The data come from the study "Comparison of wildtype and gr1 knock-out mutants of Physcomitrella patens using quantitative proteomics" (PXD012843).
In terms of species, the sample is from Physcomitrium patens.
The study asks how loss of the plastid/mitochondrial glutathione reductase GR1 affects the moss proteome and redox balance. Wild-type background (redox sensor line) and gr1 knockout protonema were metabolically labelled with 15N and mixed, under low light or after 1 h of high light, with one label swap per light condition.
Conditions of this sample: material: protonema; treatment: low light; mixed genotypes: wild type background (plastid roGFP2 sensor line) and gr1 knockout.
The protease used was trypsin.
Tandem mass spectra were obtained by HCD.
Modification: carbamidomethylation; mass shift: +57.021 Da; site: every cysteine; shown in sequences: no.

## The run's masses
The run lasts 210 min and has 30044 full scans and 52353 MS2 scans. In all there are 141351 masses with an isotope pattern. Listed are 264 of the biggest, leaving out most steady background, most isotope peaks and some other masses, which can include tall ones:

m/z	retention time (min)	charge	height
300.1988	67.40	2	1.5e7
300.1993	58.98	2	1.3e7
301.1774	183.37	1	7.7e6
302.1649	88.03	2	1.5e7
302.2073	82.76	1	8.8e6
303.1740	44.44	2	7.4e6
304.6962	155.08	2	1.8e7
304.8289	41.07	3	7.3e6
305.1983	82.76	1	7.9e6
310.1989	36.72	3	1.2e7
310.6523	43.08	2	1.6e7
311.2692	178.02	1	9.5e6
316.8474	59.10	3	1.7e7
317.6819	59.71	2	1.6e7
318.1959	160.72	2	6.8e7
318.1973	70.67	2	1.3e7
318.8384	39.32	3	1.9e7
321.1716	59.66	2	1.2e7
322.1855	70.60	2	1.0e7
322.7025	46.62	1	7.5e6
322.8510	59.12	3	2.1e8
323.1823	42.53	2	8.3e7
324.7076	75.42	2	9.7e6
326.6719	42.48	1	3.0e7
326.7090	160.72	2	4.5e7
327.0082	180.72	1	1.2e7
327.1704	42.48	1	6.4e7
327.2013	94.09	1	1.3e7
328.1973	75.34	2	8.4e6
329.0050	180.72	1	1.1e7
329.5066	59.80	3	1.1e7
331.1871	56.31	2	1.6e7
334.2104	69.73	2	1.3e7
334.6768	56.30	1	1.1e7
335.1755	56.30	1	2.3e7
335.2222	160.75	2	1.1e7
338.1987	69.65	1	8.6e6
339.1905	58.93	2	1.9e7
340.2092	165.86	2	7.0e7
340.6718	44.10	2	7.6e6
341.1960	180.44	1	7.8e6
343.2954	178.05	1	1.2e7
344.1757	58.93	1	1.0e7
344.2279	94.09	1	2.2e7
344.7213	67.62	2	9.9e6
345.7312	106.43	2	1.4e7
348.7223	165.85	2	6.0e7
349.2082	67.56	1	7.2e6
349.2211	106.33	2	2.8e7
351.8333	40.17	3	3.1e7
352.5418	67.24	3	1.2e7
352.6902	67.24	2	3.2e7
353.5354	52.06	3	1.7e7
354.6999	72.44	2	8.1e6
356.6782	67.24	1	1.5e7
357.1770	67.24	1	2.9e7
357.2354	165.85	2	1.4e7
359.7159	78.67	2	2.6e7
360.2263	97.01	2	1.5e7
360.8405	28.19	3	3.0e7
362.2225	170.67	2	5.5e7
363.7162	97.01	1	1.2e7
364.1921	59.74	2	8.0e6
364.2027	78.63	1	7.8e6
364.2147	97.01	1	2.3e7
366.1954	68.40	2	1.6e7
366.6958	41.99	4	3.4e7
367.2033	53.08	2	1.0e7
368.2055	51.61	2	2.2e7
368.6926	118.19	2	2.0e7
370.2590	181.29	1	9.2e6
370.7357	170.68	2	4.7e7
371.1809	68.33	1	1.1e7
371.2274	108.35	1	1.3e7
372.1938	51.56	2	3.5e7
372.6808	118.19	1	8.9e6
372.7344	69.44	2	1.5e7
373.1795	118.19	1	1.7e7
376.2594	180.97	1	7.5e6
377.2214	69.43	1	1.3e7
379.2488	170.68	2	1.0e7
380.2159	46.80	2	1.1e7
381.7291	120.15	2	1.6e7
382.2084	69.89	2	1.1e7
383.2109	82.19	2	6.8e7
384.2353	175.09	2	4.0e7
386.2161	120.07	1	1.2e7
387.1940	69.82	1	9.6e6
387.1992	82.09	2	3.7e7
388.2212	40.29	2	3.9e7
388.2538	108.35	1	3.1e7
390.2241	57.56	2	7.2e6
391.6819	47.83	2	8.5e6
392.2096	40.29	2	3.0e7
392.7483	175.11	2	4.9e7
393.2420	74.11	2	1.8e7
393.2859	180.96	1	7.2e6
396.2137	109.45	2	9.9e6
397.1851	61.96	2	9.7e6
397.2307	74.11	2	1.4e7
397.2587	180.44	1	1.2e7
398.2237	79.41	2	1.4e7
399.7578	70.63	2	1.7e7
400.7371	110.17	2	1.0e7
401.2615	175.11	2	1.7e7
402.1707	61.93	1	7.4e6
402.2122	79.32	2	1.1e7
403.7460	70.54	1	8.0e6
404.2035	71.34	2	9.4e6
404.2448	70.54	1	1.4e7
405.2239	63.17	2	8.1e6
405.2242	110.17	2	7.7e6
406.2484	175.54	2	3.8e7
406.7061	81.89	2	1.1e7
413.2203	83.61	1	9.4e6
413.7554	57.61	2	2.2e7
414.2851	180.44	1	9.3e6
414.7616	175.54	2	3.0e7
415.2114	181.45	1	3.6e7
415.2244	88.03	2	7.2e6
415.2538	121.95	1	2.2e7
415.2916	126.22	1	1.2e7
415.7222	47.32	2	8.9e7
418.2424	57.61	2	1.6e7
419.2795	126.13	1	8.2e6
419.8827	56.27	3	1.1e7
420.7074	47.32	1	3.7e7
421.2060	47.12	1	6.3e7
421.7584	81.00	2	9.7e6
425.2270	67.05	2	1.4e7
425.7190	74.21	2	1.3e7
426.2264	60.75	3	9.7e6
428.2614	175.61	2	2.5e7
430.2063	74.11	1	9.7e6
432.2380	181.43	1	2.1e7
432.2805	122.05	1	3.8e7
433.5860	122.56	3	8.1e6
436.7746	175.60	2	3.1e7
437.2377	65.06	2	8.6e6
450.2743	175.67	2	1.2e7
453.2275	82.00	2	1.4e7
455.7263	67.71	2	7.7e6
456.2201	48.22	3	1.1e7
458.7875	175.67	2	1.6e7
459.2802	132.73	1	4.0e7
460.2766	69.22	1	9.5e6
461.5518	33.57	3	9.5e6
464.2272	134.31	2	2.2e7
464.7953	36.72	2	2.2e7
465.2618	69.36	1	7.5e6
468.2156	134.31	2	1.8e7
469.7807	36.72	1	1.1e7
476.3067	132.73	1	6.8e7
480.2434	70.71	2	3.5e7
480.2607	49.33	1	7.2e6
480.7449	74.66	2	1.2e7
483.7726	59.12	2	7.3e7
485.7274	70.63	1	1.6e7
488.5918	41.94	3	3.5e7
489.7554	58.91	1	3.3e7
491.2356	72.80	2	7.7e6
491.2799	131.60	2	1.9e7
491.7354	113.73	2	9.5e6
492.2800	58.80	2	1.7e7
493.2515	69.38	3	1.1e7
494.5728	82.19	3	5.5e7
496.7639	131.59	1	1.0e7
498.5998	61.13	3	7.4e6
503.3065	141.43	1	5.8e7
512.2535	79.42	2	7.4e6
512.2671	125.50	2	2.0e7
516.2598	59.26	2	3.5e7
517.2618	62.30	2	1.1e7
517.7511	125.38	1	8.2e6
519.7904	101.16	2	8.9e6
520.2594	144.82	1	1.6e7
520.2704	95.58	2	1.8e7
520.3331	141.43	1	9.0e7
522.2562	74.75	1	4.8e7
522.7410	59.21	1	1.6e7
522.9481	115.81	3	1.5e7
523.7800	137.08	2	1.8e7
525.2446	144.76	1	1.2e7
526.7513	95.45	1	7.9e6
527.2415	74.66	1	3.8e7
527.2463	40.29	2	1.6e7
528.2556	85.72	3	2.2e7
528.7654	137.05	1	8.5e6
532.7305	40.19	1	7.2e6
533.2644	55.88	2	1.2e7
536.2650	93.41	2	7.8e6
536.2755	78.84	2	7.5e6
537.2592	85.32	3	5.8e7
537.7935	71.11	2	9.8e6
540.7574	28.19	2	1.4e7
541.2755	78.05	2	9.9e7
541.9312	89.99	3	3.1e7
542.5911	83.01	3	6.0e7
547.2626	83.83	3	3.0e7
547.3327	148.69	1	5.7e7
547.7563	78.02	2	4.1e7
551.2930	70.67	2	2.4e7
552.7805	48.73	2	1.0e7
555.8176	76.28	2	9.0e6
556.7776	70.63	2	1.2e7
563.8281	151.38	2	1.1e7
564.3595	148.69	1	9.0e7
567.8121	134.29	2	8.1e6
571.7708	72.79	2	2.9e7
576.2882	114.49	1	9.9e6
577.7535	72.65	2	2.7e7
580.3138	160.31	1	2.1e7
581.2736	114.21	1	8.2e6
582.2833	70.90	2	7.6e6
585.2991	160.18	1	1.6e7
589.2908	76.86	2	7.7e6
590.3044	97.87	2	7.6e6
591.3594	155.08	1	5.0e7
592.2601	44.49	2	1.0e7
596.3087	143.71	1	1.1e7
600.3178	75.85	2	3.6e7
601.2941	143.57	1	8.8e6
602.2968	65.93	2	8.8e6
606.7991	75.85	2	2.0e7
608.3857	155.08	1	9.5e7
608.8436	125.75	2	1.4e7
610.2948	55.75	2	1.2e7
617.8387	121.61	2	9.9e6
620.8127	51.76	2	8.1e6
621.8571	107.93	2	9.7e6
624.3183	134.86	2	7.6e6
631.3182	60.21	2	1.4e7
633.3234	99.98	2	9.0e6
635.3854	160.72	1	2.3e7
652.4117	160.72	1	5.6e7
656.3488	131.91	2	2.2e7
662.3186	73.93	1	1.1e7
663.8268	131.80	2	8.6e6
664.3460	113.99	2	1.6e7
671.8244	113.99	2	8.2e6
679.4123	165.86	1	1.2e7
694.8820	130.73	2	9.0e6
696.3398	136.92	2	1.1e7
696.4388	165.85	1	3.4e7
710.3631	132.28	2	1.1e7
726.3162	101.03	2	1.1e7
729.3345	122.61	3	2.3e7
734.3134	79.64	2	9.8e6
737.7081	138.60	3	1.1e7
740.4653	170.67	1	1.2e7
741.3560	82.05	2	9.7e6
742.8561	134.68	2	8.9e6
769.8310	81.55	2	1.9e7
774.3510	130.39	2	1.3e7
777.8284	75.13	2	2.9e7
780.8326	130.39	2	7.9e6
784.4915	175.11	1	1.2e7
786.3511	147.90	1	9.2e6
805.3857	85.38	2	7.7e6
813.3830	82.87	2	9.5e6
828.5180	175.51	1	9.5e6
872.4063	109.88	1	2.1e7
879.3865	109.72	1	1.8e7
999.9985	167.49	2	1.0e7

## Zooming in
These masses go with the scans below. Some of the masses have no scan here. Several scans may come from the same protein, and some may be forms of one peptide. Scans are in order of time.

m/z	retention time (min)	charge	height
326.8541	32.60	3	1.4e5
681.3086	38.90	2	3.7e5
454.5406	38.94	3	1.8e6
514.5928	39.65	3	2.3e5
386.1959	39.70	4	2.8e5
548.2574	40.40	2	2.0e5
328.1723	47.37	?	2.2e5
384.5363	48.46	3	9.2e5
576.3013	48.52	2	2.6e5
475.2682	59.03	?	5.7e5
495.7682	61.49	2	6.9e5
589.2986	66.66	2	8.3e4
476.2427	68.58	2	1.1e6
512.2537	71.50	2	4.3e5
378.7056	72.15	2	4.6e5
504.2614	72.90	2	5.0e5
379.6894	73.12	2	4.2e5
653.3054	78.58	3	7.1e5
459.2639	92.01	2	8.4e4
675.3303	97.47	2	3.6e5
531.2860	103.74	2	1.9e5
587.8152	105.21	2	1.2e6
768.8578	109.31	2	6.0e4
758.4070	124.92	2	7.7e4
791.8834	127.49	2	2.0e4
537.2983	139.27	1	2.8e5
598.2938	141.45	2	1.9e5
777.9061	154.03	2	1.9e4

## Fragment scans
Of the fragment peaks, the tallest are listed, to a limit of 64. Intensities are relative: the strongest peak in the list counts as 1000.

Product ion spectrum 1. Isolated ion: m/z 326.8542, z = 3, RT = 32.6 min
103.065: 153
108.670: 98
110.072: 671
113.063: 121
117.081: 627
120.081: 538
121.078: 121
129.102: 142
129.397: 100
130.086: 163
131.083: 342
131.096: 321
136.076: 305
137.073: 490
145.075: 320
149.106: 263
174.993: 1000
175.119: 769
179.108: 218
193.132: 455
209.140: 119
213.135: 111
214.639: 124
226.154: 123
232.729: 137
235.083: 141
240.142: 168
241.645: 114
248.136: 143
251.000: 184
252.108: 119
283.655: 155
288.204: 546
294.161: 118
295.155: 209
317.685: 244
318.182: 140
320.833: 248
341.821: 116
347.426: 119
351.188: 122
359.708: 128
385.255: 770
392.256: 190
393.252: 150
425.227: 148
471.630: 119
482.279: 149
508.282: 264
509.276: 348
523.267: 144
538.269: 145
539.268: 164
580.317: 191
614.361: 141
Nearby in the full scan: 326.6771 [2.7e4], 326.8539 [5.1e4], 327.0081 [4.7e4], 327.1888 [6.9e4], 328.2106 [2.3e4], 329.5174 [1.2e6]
Shortlist:
- LNHSAAPLR (60%)
- none of these (40%)
Peak identities: 110.072 [Imm-H]; 175.119 [y1+]; 193.132 [y3++]; 288.204 [y2+]; 385.255 [y3+]; 523.267 [b5+]; 614.361 [y6+]

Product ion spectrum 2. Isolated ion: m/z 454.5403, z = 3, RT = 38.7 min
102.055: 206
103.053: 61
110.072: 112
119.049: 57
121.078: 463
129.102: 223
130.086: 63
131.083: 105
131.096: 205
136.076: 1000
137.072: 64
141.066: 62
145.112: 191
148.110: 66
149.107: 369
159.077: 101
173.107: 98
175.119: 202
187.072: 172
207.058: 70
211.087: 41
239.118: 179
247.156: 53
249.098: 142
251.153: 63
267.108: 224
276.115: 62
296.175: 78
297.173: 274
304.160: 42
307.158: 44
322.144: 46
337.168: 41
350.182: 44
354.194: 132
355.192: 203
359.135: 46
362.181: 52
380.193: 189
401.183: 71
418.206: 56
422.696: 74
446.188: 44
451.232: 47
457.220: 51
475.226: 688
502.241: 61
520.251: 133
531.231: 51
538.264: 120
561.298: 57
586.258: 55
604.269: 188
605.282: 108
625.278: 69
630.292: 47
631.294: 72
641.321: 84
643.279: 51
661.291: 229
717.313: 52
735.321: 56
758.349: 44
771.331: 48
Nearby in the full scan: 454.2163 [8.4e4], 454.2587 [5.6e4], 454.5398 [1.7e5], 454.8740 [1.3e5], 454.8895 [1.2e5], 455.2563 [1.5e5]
Shortlist:
- EHIASYGEGNER (99%)
Peak identities: 102.055 [a1+]; 110.072 [Imm-H]; 131.083 [internal-AS-CO]; 136.076 [Imm-Y]; 141.066 [internal-AS-H2O]; 159.077 [internal-AS]; 175.119 [y1+]; 187.072 [internal-GE]; 249.098 [b2-H2O+]; 251.153 [internal-HI]; 267.108 [b2+]; 304.160 [y2+]; 322.144 [y6-H2O++]; 362.181 [b3-H2O+]; 380.193 [b3+]; 401.183 [y3-NH3+]; 418.206 [y3+]; 451.232 [b4+]; 457.220 [y4-H2O+]; 475.226 [y4+]; 520.251 [b5-H2O+]; 538.264 [b5+]; 586.258 [y5-H2O+]; 604.269 [y5+]; 643.279 [y6-H2O+]; 661.291 [y6+]; 758.349 [b7+]

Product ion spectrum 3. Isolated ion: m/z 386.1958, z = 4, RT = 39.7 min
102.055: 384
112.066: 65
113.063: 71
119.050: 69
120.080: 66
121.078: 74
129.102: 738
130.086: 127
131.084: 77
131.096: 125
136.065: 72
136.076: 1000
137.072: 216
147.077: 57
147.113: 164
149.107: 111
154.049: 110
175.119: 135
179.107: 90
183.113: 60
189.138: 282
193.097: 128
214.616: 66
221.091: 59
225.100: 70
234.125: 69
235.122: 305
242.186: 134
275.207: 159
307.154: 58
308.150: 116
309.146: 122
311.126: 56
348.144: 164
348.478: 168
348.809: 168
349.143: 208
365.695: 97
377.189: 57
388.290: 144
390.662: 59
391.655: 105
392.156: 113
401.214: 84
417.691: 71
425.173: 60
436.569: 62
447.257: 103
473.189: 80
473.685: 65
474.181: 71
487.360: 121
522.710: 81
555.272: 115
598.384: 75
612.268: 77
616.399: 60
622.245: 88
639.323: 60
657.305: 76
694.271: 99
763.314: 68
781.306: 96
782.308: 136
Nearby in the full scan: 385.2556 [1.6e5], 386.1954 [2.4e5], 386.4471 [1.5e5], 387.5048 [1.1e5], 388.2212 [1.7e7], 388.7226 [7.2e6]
Shortlist:
- SM(+15.99)REEGGYEVIKK (99%)
Peak identities: 102.055 [Imm-E]; 129.102 [y1-H2O+]; 130.086 [y1-NH3+]; 136.076 [Imm-Y]; 147.113 [y1+]; 275.207 [y2+]; 388.290 [y3+]; 436.569 [y11+++]; 447.257 [y8++]; 487.360 [y4+]; 598.384 [y5-H2O+]; 616.399 [y5+]

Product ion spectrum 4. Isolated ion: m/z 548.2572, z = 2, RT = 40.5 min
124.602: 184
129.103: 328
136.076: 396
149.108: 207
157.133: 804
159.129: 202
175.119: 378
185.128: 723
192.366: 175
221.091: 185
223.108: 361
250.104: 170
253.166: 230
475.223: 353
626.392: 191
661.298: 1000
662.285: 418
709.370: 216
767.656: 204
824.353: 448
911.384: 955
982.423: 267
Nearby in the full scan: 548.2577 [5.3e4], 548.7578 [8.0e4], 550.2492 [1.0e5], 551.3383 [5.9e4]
Relative to scan 2, this peptide measures about 266.10 Da lighter. The peaks in common include scan 2's y1+ and y4+. Moved by the same mass: that scan's b4+ to 185.128 (b2+ here).
Shortlist:
- IASYGEGNER (99%)
Peak identities: 136.076 [Imm-Y]; 157.133 [a2+]; 175.119 [y1+]; 185.128 [b2+]; 221.091 [internal-YG]; 475.223 [y4+]; 824.353 [y7+]; 911.384 [y8+]; 982.423 [y9+]

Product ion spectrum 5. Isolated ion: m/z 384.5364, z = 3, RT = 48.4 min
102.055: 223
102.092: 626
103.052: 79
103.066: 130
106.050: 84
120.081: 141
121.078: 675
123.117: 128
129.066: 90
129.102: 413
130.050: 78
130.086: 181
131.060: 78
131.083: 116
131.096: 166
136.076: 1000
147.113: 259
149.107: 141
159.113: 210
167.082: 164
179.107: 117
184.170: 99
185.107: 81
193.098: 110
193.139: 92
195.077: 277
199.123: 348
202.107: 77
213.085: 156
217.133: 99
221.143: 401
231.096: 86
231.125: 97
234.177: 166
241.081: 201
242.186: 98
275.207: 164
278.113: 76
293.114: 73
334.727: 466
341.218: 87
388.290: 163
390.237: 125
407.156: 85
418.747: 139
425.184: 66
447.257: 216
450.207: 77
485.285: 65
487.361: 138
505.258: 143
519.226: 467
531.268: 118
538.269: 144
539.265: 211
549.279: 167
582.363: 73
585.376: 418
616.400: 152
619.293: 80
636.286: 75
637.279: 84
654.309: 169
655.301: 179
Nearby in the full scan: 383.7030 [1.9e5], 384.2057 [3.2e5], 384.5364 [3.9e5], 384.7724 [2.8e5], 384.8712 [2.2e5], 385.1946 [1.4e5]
Relative to scan 3, this peptide measures about 390.17 Da lighter. The peaks in common include that scan's y1+, y2+, y3+, y4+, y5+ and y8++.
Shortlist:
- EEGGYEVIKK (99%)
Peak identities: 102.055 [a1+]; 129.102 [y1-H2O+]; 130.086 [y1-NH3+]; 136.076 [Imm-Y]; 147.113 [y1+]; 231.096 [a2+]; 241.081 [b2-H2O+]; 275.207 [y2+]; 278.113 [internal-GGY]; 388.290 [y3+]; 390.237 [y6++]; 407.156 [internal-EGGY]; 418.747 [y7++]; 447.257 [y8++]; 487.361 [y4+]; 616.400 [y5+]

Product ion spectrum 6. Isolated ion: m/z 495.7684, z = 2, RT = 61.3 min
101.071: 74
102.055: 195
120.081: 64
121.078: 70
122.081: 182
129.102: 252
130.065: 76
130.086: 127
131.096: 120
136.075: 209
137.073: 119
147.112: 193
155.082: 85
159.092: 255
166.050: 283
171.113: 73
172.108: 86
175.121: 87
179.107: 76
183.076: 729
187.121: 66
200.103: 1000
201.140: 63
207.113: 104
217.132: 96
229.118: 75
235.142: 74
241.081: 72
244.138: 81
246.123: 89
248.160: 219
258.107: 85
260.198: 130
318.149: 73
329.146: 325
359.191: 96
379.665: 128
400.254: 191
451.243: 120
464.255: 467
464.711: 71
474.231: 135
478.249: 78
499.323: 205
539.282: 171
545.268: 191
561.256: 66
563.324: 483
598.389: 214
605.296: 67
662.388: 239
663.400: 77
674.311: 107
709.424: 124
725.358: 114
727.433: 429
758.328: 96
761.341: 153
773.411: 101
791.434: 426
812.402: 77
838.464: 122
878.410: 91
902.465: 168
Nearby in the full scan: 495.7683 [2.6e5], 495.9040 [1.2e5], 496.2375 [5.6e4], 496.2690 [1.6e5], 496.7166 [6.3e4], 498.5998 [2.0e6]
Shortlist:
- AQEVVGM(+15.99)LK (99%)
Peak identities: 101.071 [Imm-Q]; 102.055 [Imm-E]; 129.102 [y1-H2O+]; 130.086 [y1-NH3+]; 147.112 [y1+]; 172.108 [a2+]; 183.076 [b2-NH3+]; 200.103 [b2+]; 229.118 [internal-EV]; 258.107 [internal-QE]; 260.198 [y2+]; 318.149 [internal-GM(+15.99)L]; 329.146 [b3+]; 400.254 [y4-CH4SO+]; 451.243 [y8-H2O++]; 464.255 [y4+]; 499.323 [y5-CH4SO+]; 563.324 [y5+]; 598.389 [y6-CH4SO+]; 662.388 [y6+]; 727.433 [y7-CH4SO+]; 791.434 [y7+]; 902.465 [y8-NH3+]

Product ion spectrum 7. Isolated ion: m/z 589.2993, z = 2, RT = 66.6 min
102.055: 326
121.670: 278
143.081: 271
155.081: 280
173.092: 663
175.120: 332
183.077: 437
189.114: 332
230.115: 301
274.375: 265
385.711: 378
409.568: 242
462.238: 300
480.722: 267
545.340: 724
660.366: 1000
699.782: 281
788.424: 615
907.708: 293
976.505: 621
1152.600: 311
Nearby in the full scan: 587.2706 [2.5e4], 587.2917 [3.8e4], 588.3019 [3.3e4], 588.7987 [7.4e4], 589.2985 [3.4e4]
Shortlist:
- EASTQDSGLLR at M+1 (99%)
Peak identities: 102.055 [a1+]; 173.092 [a2+]; 175.120 [y1+]; 183.077 [b2-H2O+]; 230.115 [internal-TQ]; 385.711 [y7-H2O++]; 545.340 [y5+]; 660.366 [y6+]; 788.424 [y7+]; 976.505 [y9+]

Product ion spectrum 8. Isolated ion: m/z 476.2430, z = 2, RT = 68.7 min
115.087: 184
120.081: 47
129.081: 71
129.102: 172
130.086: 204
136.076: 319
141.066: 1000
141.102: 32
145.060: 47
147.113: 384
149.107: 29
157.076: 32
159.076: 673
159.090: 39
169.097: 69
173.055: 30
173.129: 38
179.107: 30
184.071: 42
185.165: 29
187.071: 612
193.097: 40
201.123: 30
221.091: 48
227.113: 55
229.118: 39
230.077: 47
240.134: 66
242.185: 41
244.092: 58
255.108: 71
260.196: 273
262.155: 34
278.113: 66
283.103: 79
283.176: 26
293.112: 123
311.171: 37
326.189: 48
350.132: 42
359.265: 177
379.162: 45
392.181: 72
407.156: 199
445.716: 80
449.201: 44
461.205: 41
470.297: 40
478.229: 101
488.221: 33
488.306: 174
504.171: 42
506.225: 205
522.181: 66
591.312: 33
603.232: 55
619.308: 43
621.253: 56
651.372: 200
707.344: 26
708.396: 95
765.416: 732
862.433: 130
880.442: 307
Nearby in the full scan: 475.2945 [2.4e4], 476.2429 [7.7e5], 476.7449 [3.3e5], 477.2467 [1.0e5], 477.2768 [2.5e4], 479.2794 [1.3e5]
Shortlist:
- ADGGYEVIK (99%)
Peak identities: 129.102 [y1-H2O+]; 130.086 [y1-NH3+]; 136.076 [Imm-Y]; 145.060 [internal-DG-CO]; 147.113 [y1+]; 159.076 [a2+]; 173.055 [internal-DG]; 187.071 [b2+]; 193.097 [internal-GY-CO]; 201.123 [internal-EV-CO]; 221.091 [internal-GY]; 229.118 [internal-EV]; 230.077 [internal-DGG]; 242.185 [y2-H2O+]; 244.092 [b3+]; 260.196 [y2+]; 278.113 [internal-GGY]; 283.103 [b4-H2O+]; 293.112 [internal-YE]; 326.189 [y5++]; 350.132 [internal-GYE]; 359.265 [y3+]; 392.181 [internal-YEV]; 407.156 [internal-GGYE]; 449.201 [internal-GYEV]; 470.297 [y4-H2O+]; 488.306 [y4+]; 651.372 [y5+]; 708.396 [y6+]; 765.416 [y7+]; 862.433 [y8-H2O+]; 880.442 [y8+]

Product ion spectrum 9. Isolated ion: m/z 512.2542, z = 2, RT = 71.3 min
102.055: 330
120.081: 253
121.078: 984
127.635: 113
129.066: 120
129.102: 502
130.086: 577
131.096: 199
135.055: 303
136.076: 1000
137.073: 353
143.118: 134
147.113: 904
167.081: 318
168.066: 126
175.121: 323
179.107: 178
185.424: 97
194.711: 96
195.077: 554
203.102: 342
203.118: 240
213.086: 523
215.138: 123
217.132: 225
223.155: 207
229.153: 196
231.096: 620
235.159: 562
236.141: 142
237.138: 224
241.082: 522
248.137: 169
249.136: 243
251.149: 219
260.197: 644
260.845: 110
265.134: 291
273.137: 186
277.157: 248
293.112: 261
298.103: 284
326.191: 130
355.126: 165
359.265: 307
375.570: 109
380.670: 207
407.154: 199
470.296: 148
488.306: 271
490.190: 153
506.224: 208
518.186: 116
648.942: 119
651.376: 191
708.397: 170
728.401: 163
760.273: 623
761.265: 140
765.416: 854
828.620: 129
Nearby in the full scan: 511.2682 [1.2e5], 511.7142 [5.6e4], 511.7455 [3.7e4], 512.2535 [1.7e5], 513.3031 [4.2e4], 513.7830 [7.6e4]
Against scan 5, this peptide measures about 128.09 Da lighter. Shared peaks include that scan's y1+. Moved by the same mass, divided by the ion's charge: that scan's y3+ to 260.197 (y2+ here), y4+ to 359.265 (y3+ here), y5+ to 488.306 (y4+ here), y6++ to 326.191 (y5++ here).
Shortlist:
- EEGGYEVIK (99%)
Peak identities: 102.055 [a1+]; 129.102 [y1-H2O+]; 130.086 [y1-NH3+]; 136.076 [Imm-Y]; 147.113 [y1+]; 231.096 [a2+]; 236.141 [y4-NH3++]; 241.082 [b2-H2O+]; 260.197 [y2+]; 298.103 [b3-H2O+]; 326.191 [y5++]; 355.126 [b4-H2O+]; 359.265 [y3+]; 407.154 [internal-EGGY]; 470.296 [y4-H2O+]; 488.306 [y4+]; 518.186 [b5-H2O+]; 651.376 [y5+]; 708.397 [y6+]; 765.416 [y7+]

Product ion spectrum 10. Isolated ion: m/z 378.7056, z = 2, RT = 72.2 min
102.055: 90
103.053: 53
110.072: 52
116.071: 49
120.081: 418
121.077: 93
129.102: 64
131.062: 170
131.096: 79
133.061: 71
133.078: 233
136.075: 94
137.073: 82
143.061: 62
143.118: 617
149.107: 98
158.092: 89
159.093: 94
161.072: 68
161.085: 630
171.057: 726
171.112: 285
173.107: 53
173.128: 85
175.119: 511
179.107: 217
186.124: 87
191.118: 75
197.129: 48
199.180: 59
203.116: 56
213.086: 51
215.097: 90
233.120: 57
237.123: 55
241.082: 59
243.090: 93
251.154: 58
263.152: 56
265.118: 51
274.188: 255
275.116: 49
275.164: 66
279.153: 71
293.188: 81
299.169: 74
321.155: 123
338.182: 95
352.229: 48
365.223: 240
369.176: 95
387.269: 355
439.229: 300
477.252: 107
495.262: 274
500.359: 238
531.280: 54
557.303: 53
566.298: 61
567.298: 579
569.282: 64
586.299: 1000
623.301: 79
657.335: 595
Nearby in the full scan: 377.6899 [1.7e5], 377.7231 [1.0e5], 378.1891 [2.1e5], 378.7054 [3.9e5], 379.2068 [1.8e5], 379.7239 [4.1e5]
Shortlist: unknown

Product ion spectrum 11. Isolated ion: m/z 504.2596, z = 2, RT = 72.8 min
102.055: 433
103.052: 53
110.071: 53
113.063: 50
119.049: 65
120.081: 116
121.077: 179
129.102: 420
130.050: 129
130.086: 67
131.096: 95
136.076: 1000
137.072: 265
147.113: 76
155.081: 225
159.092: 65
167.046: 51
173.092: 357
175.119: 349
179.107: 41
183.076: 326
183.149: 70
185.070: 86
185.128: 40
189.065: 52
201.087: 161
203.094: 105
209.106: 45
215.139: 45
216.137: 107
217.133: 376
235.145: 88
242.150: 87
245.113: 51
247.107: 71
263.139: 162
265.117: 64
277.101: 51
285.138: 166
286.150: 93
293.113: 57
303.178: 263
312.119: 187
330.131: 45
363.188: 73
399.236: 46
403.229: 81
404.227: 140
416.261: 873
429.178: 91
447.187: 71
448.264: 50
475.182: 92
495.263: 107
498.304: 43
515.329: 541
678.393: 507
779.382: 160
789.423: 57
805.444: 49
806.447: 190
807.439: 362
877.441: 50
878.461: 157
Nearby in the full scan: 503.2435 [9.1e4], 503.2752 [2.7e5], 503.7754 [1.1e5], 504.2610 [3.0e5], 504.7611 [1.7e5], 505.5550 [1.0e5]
Shortlist:
- EAEYVLQR (99%)
Peak identities: 102.055 [a1+]; 136.076 [Imm-Y]; 173.092 [a2+]; 175.119 [y1+]; 183.076 [b2-H2O+]; 201.087 [b2+]; 235.145 [internal-YV-CO]; 242.150 [internal-LQ]; 263.139 [internal-YV]; 265.117 [internal-EY-CO]; 286.150 [y2-NH3+]; 293.113 [internal-EY]; 303.178 [y2+]; 312.119 [b3-H2O+]; 330.131 [b3+]; 399.236 [y3-NH3+]; 404.227 [y6++]; 416.261 [y3+]; 475.182 [b4-H2O+]; 495.263 [p-H2O++]; 498.304 [y4-NH3+]; 515.329 [y4+]; 678.393 [y5+]; 789.423 [y6-H2O+]; 807.439 [y6+]

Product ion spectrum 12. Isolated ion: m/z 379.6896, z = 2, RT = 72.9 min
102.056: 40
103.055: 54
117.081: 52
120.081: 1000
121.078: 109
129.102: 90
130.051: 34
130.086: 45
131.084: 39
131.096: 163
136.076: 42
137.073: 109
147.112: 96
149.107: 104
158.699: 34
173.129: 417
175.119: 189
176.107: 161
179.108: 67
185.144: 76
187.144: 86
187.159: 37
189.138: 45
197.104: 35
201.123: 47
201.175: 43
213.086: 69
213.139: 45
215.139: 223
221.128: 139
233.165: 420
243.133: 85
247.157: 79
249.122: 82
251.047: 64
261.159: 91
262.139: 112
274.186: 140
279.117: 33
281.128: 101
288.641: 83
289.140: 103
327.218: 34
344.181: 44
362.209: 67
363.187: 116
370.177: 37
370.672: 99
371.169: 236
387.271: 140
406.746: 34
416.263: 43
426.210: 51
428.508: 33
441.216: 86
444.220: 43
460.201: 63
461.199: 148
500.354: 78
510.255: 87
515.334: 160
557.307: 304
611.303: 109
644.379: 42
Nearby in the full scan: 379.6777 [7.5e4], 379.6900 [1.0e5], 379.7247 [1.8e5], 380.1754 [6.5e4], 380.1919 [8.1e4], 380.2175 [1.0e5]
Shortlist: no confident match

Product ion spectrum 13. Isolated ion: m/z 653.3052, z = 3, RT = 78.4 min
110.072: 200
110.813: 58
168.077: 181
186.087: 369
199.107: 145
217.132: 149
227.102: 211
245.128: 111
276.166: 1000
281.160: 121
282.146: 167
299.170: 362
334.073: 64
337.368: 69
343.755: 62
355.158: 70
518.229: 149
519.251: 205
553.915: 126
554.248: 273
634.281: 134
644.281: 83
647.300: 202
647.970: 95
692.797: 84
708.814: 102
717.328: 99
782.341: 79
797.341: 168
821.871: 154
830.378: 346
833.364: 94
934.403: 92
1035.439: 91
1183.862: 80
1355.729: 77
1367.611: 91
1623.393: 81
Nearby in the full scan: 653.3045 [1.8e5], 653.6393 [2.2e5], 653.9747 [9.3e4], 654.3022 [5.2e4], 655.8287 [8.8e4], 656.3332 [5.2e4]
Shortlist:
- QGLPEQNGVTHYDAGDTR (99%)
Peak identities: 110.072 [Imm-H]; 168.077 [b2-H2O+]; 186.087 [b2+]; 199.107 [internal-PE-CO]; 227.102 [internal-PE]; 276.166 [y2+]; 281.160 [b3-H2O+]; 282.146 [b3-NH3+]; 299.170 [b3+]; 355.158 [internal-PEQ]; 518.229 [y9++]; 519.251 [y5+]; 553.915 [y15+++]; 634.281 [y6+]; 644.281 [y12-H2O++]; 647.300 [p-H2O+++]; 708.814 [y13-NH3++]; 717.328 [y13++]; 797.341 [y7+]; 821.871 [y15-NH3++]; 830.378 [y15++]; 833.364 [b16-NH3++]; 934.403 [y8+]; 1035.439 [y9+]

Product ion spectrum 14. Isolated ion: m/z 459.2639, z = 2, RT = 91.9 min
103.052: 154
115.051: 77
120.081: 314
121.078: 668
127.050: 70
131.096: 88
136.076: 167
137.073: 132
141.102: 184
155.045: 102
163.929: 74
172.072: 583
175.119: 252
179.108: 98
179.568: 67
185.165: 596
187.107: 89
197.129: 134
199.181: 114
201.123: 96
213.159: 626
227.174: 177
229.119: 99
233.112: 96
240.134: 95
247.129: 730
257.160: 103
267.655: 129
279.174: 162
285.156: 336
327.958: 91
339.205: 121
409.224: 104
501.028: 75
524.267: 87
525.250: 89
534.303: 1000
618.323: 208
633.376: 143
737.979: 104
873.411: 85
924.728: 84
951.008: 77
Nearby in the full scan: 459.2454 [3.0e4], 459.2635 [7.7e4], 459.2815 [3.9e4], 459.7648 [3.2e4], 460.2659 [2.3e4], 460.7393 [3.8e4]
Shortlist:
- GNLVPVYR (65%)
- none of these (35%)
Peak identities: 136.076 [Imm-Y]; 155.045 [b2-NH3+]; 172.072 [b2+]; 175.119 [y1+]; 257.160 [a3+]; 267.655 [y4++]; 285.156 [b3+]; 534.303 [y4+]; 633.376 [y5+]

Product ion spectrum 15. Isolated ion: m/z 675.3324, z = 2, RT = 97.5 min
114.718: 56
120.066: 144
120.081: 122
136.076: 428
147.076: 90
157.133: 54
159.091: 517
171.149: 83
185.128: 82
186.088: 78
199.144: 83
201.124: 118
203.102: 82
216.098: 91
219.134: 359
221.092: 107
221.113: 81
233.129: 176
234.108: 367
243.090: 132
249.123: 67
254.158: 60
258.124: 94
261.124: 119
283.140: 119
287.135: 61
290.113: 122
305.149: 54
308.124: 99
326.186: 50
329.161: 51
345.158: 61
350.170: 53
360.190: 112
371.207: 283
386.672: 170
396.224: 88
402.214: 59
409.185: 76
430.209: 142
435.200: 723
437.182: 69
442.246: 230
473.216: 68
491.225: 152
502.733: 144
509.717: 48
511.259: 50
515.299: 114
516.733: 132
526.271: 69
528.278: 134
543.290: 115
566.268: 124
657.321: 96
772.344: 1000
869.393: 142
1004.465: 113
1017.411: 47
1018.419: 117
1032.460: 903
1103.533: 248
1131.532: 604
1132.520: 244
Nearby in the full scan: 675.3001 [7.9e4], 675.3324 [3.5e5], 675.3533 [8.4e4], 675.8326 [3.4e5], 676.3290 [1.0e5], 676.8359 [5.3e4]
Shortlist:
- RPASNMDPYVVT (99%)
Peak identities: 120.066 [y1+]; 136.076 [Imm-Y]; 171.149 [internal-VV-CO]; 199.144 [internal-VV]; 201.124 [y2-H2O+]; 219.134 [y2+]; 233.129 [internal-PY-CO]; 254.158 [b2+]; 261.124 [internal-PY]; 329.161 [b6++]; 360.190 [internal-PYV]; 386.672 [b7++]; 435.200 [b8++]; 516.733 [b9++]; 526.271 [b5+]; 566.268 [b10++]; 657.321 [b6+]; 772.344 [b7+]; 869.393 [b8+]; 1004.465 [a9+]; 1032.460 [b9+]; 1103.533 [a10+]; 1131.532 [b10+]

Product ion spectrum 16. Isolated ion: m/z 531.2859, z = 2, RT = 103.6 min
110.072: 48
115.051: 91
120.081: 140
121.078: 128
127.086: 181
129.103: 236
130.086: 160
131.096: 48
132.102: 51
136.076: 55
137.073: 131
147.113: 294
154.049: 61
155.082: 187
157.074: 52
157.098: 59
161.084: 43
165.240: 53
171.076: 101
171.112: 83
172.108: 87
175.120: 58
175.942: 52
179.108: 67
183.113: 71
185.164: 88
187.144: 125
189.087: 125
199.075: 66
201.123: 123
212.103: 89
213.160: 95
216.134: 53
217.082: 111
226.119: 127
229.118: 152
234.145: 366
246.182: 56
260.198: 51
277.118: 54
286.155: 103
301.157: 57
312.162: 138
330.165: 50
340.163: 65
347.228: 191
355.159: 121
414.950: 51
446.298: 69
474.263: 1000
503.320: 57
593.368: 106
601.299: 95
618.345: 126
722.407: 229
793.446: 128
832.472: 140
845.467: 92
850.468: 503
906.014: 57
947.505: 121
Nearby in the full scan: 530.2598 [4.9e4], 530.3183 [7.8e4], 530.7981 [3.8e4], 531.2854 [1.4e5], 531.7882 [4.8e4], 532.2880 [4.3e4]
Shortlist:
- GGPGAEFVLSK (99%)
Peak identities: 115.051 [b2+]; 120.081 [Imm-F]; 127.086 [internal-GP-CO]; 129.103 [y1-H2O+]; 130.086 [y1-NH3+]; 147.113 [y1+]; 155.082 [internal-GP]; 183.113 [internal-LS-H2O]; 185.164 [internal-VL-CO]; 201.123 [internal-LS]; 212.103 [b3+]; 213.160 [internal-VL]; 216.134 [y2-H2O+]; 226.119 [internal-PGA]; 234.145 [y2+]; 277.118 [internal-EF]; 340.163 [b5+]; 347.228 [y3+]; 355.159 [internal-PGAE]; 446.298 [y4+]; 474.263 [y9++]; 593.368 [y5+]; 601.299 [internal-PGAEFV]; 722.407 [y6+]; 793.446 [y7+]; 850.468 [y8+]

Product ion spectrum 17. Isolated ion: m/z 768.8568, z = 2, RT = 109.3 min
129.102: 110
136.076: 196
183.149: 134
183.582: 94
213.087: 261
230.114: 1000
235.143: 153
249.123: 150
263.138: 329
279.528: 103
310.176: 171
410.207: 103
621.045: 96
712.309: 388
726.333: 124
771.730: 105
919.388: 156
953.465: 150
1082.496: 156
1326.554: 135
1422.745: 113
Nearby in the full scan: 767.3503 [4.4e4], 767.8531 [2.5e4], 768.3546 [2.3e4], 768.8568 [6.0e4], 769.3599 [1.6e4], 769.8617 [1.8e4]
Shortlist:
- LPDEENLTADEYK (99%)
Peak identities: 129.102 [y1-H2O+]; 136.076 [Imm-Y]; 183.149 [a2+]; 310.176 [y2+]; 712.309 [y12++]; 726.333 [y6+]; 953.465 [y8+]; 1082.496 [y9+]; 1326.554 [y11+]

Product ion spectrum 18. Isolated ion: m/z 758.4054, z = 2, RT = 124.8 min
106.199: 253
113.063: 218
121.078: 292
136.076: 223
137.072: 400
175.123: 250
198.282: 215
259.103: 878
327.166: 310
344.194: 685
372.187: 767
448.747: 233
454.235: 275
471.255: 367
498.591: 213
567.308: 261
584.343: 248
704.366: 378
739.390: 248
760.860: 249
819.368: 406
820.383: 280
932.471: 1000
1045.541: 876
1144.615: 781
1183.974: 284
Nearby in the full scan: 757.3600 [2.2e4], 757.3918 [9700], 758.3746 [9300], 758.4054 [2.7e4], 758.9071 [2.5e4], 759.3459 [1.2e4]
Shortlist:
- GSNIVIIDSNGDIAK (90%)
Peak identities: 259.103 [b3+]; 344.194 [a4+]; 372.187 [b4+]; 454.235 [b5-NH3+]; 471.255 [b5+]; 567.308 [b6-NH3+]; 584.343 [b6+]; 704.366 [y7+]; 819.368 [y8+]; 932.471 [y9+]; 1045.541 [y10+]; 1144.615 [y11+]

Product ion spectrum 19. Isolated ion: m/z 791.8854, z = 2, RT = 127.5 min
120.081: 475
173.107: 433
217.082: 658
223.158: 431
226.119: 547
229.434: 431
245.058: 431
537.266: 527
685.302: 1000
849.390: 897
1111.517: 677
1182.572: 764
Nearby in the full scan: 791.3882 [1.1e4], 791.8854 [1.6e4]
Shortlist:
- TDALATYSEVEEVR (60%)
- none of these (40%)
Peak identities: 217.082 [b2+]; 1111.517 [y9+]; 1182.572 [y10+]

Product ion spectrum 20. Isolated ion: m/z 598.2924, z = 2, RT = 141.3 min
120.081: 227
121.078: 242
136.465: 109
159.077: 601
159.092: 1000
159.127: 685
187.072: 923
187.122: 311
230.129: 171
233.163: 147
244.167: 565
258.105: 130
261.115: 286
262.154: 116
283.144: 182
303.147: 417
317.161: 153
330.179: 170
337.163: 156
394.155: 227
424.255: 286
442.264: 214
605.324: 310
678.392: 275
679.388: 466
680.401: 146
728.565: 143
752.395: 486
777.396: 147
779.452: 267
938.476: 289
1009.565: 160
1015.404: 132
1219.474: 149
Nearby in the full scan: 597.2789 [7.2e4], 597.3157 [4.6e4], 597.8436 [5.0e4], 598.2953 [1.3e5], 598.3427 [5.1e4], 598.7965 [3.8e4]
Shortlist:
- DAAWFYPTPK (99%)
Peak identities: 120.081 [Imm-F]; 159.077 [a2+]; 159.092 [Imm-W]; 187.072 [b2+]; 244.167 [y2+]; 258.105 [b3+]; 424.255 [y4-H2O+]; 442.264 [y4+]; 605.324 [y5+]; 752.395 [y6+]; 938.476 [y7+]

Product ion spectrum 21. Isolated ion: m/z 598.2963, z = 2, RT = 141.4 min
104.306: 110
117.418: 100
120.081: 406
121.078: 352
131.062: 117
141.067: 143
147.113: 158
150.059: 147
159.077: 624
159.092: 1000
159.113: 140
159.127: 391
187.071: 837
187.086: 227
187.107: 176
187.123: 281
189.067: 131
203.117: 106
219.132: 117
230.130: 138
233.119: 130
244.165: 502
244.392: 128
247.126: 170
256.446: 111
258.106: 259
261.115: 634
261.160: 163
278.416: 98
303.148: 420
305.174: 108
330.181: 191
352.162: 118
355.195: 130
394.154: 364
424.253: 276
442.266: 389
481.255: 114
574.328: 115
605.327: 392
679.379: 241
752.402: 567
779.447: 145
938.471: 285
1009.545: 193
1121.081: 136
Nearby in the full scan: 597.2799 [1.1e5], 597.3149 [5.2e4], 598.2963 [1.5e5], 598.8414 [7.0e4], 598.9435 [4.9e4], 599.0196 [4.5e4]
Same precursor as scan 20 and at about the same time. The peaks in common include that scan's b2+, b3+, y2+, y4+, y5+, y6+ and y7+.
Shortlist:
- DAAWFYPTPK (99%)
Peak identities: 120.081 [Imm-F]; 147.113 [y1+]; 159.077 [a2+]; 159.092 [Imm-W]; 187.071 [b2+]; 244.165 [y2+]; 258.106 [b3+]; 424.253 [y4-H2O+]; 442.266 [y4+]; 605.327 [y5+]; 752.402 [y6+]; 938.471 [y7+]

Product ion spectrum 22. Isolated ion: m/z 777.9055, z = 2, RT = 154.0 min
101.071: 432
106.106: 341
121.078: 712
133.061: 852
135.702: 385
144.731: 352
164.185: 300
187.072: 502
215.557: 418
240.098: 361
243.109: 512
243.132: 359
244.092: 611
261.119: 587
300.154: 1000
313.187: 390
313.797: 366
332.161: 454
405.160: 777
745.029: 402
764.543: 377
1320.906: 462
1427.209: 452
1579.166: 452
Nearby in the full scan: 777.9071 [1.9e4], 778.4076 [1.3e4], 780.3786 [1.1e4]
Shortlist: unassigned

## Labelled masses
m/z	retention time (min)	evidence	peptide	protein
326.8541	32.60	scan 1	LNHSAAPLR (uncertain)	Uncharacterized protein (A0A2K1IUH4), if the peptide is right
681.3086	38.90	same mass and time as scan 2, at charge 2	EHIASYGEGNER	Glutamine synthetase (A9RP01)
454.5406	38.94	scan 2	EHIASYGEGNER	Glutamine synthetase (A9RP01)
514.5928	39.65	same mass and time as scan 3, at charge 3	SM(+15.99)REEGGYEVIKK	Glutamine synthetase (A9RP01)
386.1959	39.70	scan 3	SM(+15.99)REEGGYEVIKK	Glutamine synthetase (A9RP01)
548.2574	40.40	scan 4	IASYGEGNER	Glutamine synthetase (A9RP01)
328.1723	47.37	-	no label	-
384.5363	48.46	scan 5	EEGGYEVIKK	Glutamine synthetase (A9RP01)
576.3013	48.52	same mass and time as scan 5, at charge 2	EEGGYEVIKK	Glutamine synthetase (A9RP01)
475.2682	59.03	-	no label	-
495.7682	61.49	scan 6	AQEVVGM(+15.99)LK	Photosystem I reaction center subunit V, chloroplastic (A9SH79)
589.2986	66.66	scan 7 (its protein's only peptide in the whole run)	EASTQDSGLLR at M+1	Mitochondrial glycoprotein (A9STW5) (rests on one peptide)
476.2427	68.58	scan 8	ADGGYEVIK	a variant or close relative of Glutamine synthetase (A9RP01)
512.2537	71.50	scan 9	EEGGYEVIK	Glutamine synthetase (A9RP01)
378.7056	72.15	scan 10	no label	-
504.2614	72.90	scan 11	EAEYVLQR	Uncharacterized protein (A0A2K1IUH4)
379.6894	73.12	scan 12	no label	-
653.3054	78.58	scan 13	QGLPEQNGVTHYDAGDTR	Photosystem I reaction center subunit V, chloroplastic (A9SH79)
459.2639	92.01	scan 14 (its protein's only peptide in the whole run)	GNLVPVYR (uncertain)	anthranilate synthase (A0A2K1KL88), if the peptide is right (rests on one peptide)
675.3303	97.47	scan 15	RPASNMDPYVVT	Glutamine synthetase (A9RP01)
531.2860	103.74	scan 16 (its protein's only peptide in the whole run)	GGPGAEFVLSK	NADH:ubiquinone oxidoreductase-like 20kDa subunit domain-containing protein (A0A2K1JDX4) (rests on one peptide)
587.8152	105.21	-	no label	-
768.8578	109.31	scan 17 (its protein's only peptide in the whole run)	LPDEENLTADEYK	Acid phosphatase (A0A2K1KQA9) (rests on one peptide)
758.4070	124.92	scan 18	GSNIVIIDSNGDIAK	Rhodanese domain-containing protein (A0A2K1L285)
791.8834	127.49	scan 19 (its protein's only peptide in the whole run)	TDALATYSEVEEVR (uncertain)	G domain-containing protein (A0A2K1JZE2), if the peptide is right (rests on one peptide)
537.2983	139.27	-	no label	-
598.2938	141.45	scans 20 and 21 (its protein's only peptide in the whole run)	DAAWFYPTPK	DUF427 domain-containing protein (A0A2K1JRN9) (rests on one peptide)
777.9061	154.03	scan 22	no label	-

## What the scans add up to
- Scans 2, 3, 4, 5, 8, 9 and 15: 7 peptides of Glutamine synthetase (LOC112295368, A9RP01) or of its close relatives.
- Scans 6 and 13: 2 peptides of Photosystem I reaction center subunit V, chloroplastic (LOC112286277, A9SH79). These scans cover residues 102-128 of its 166 residues.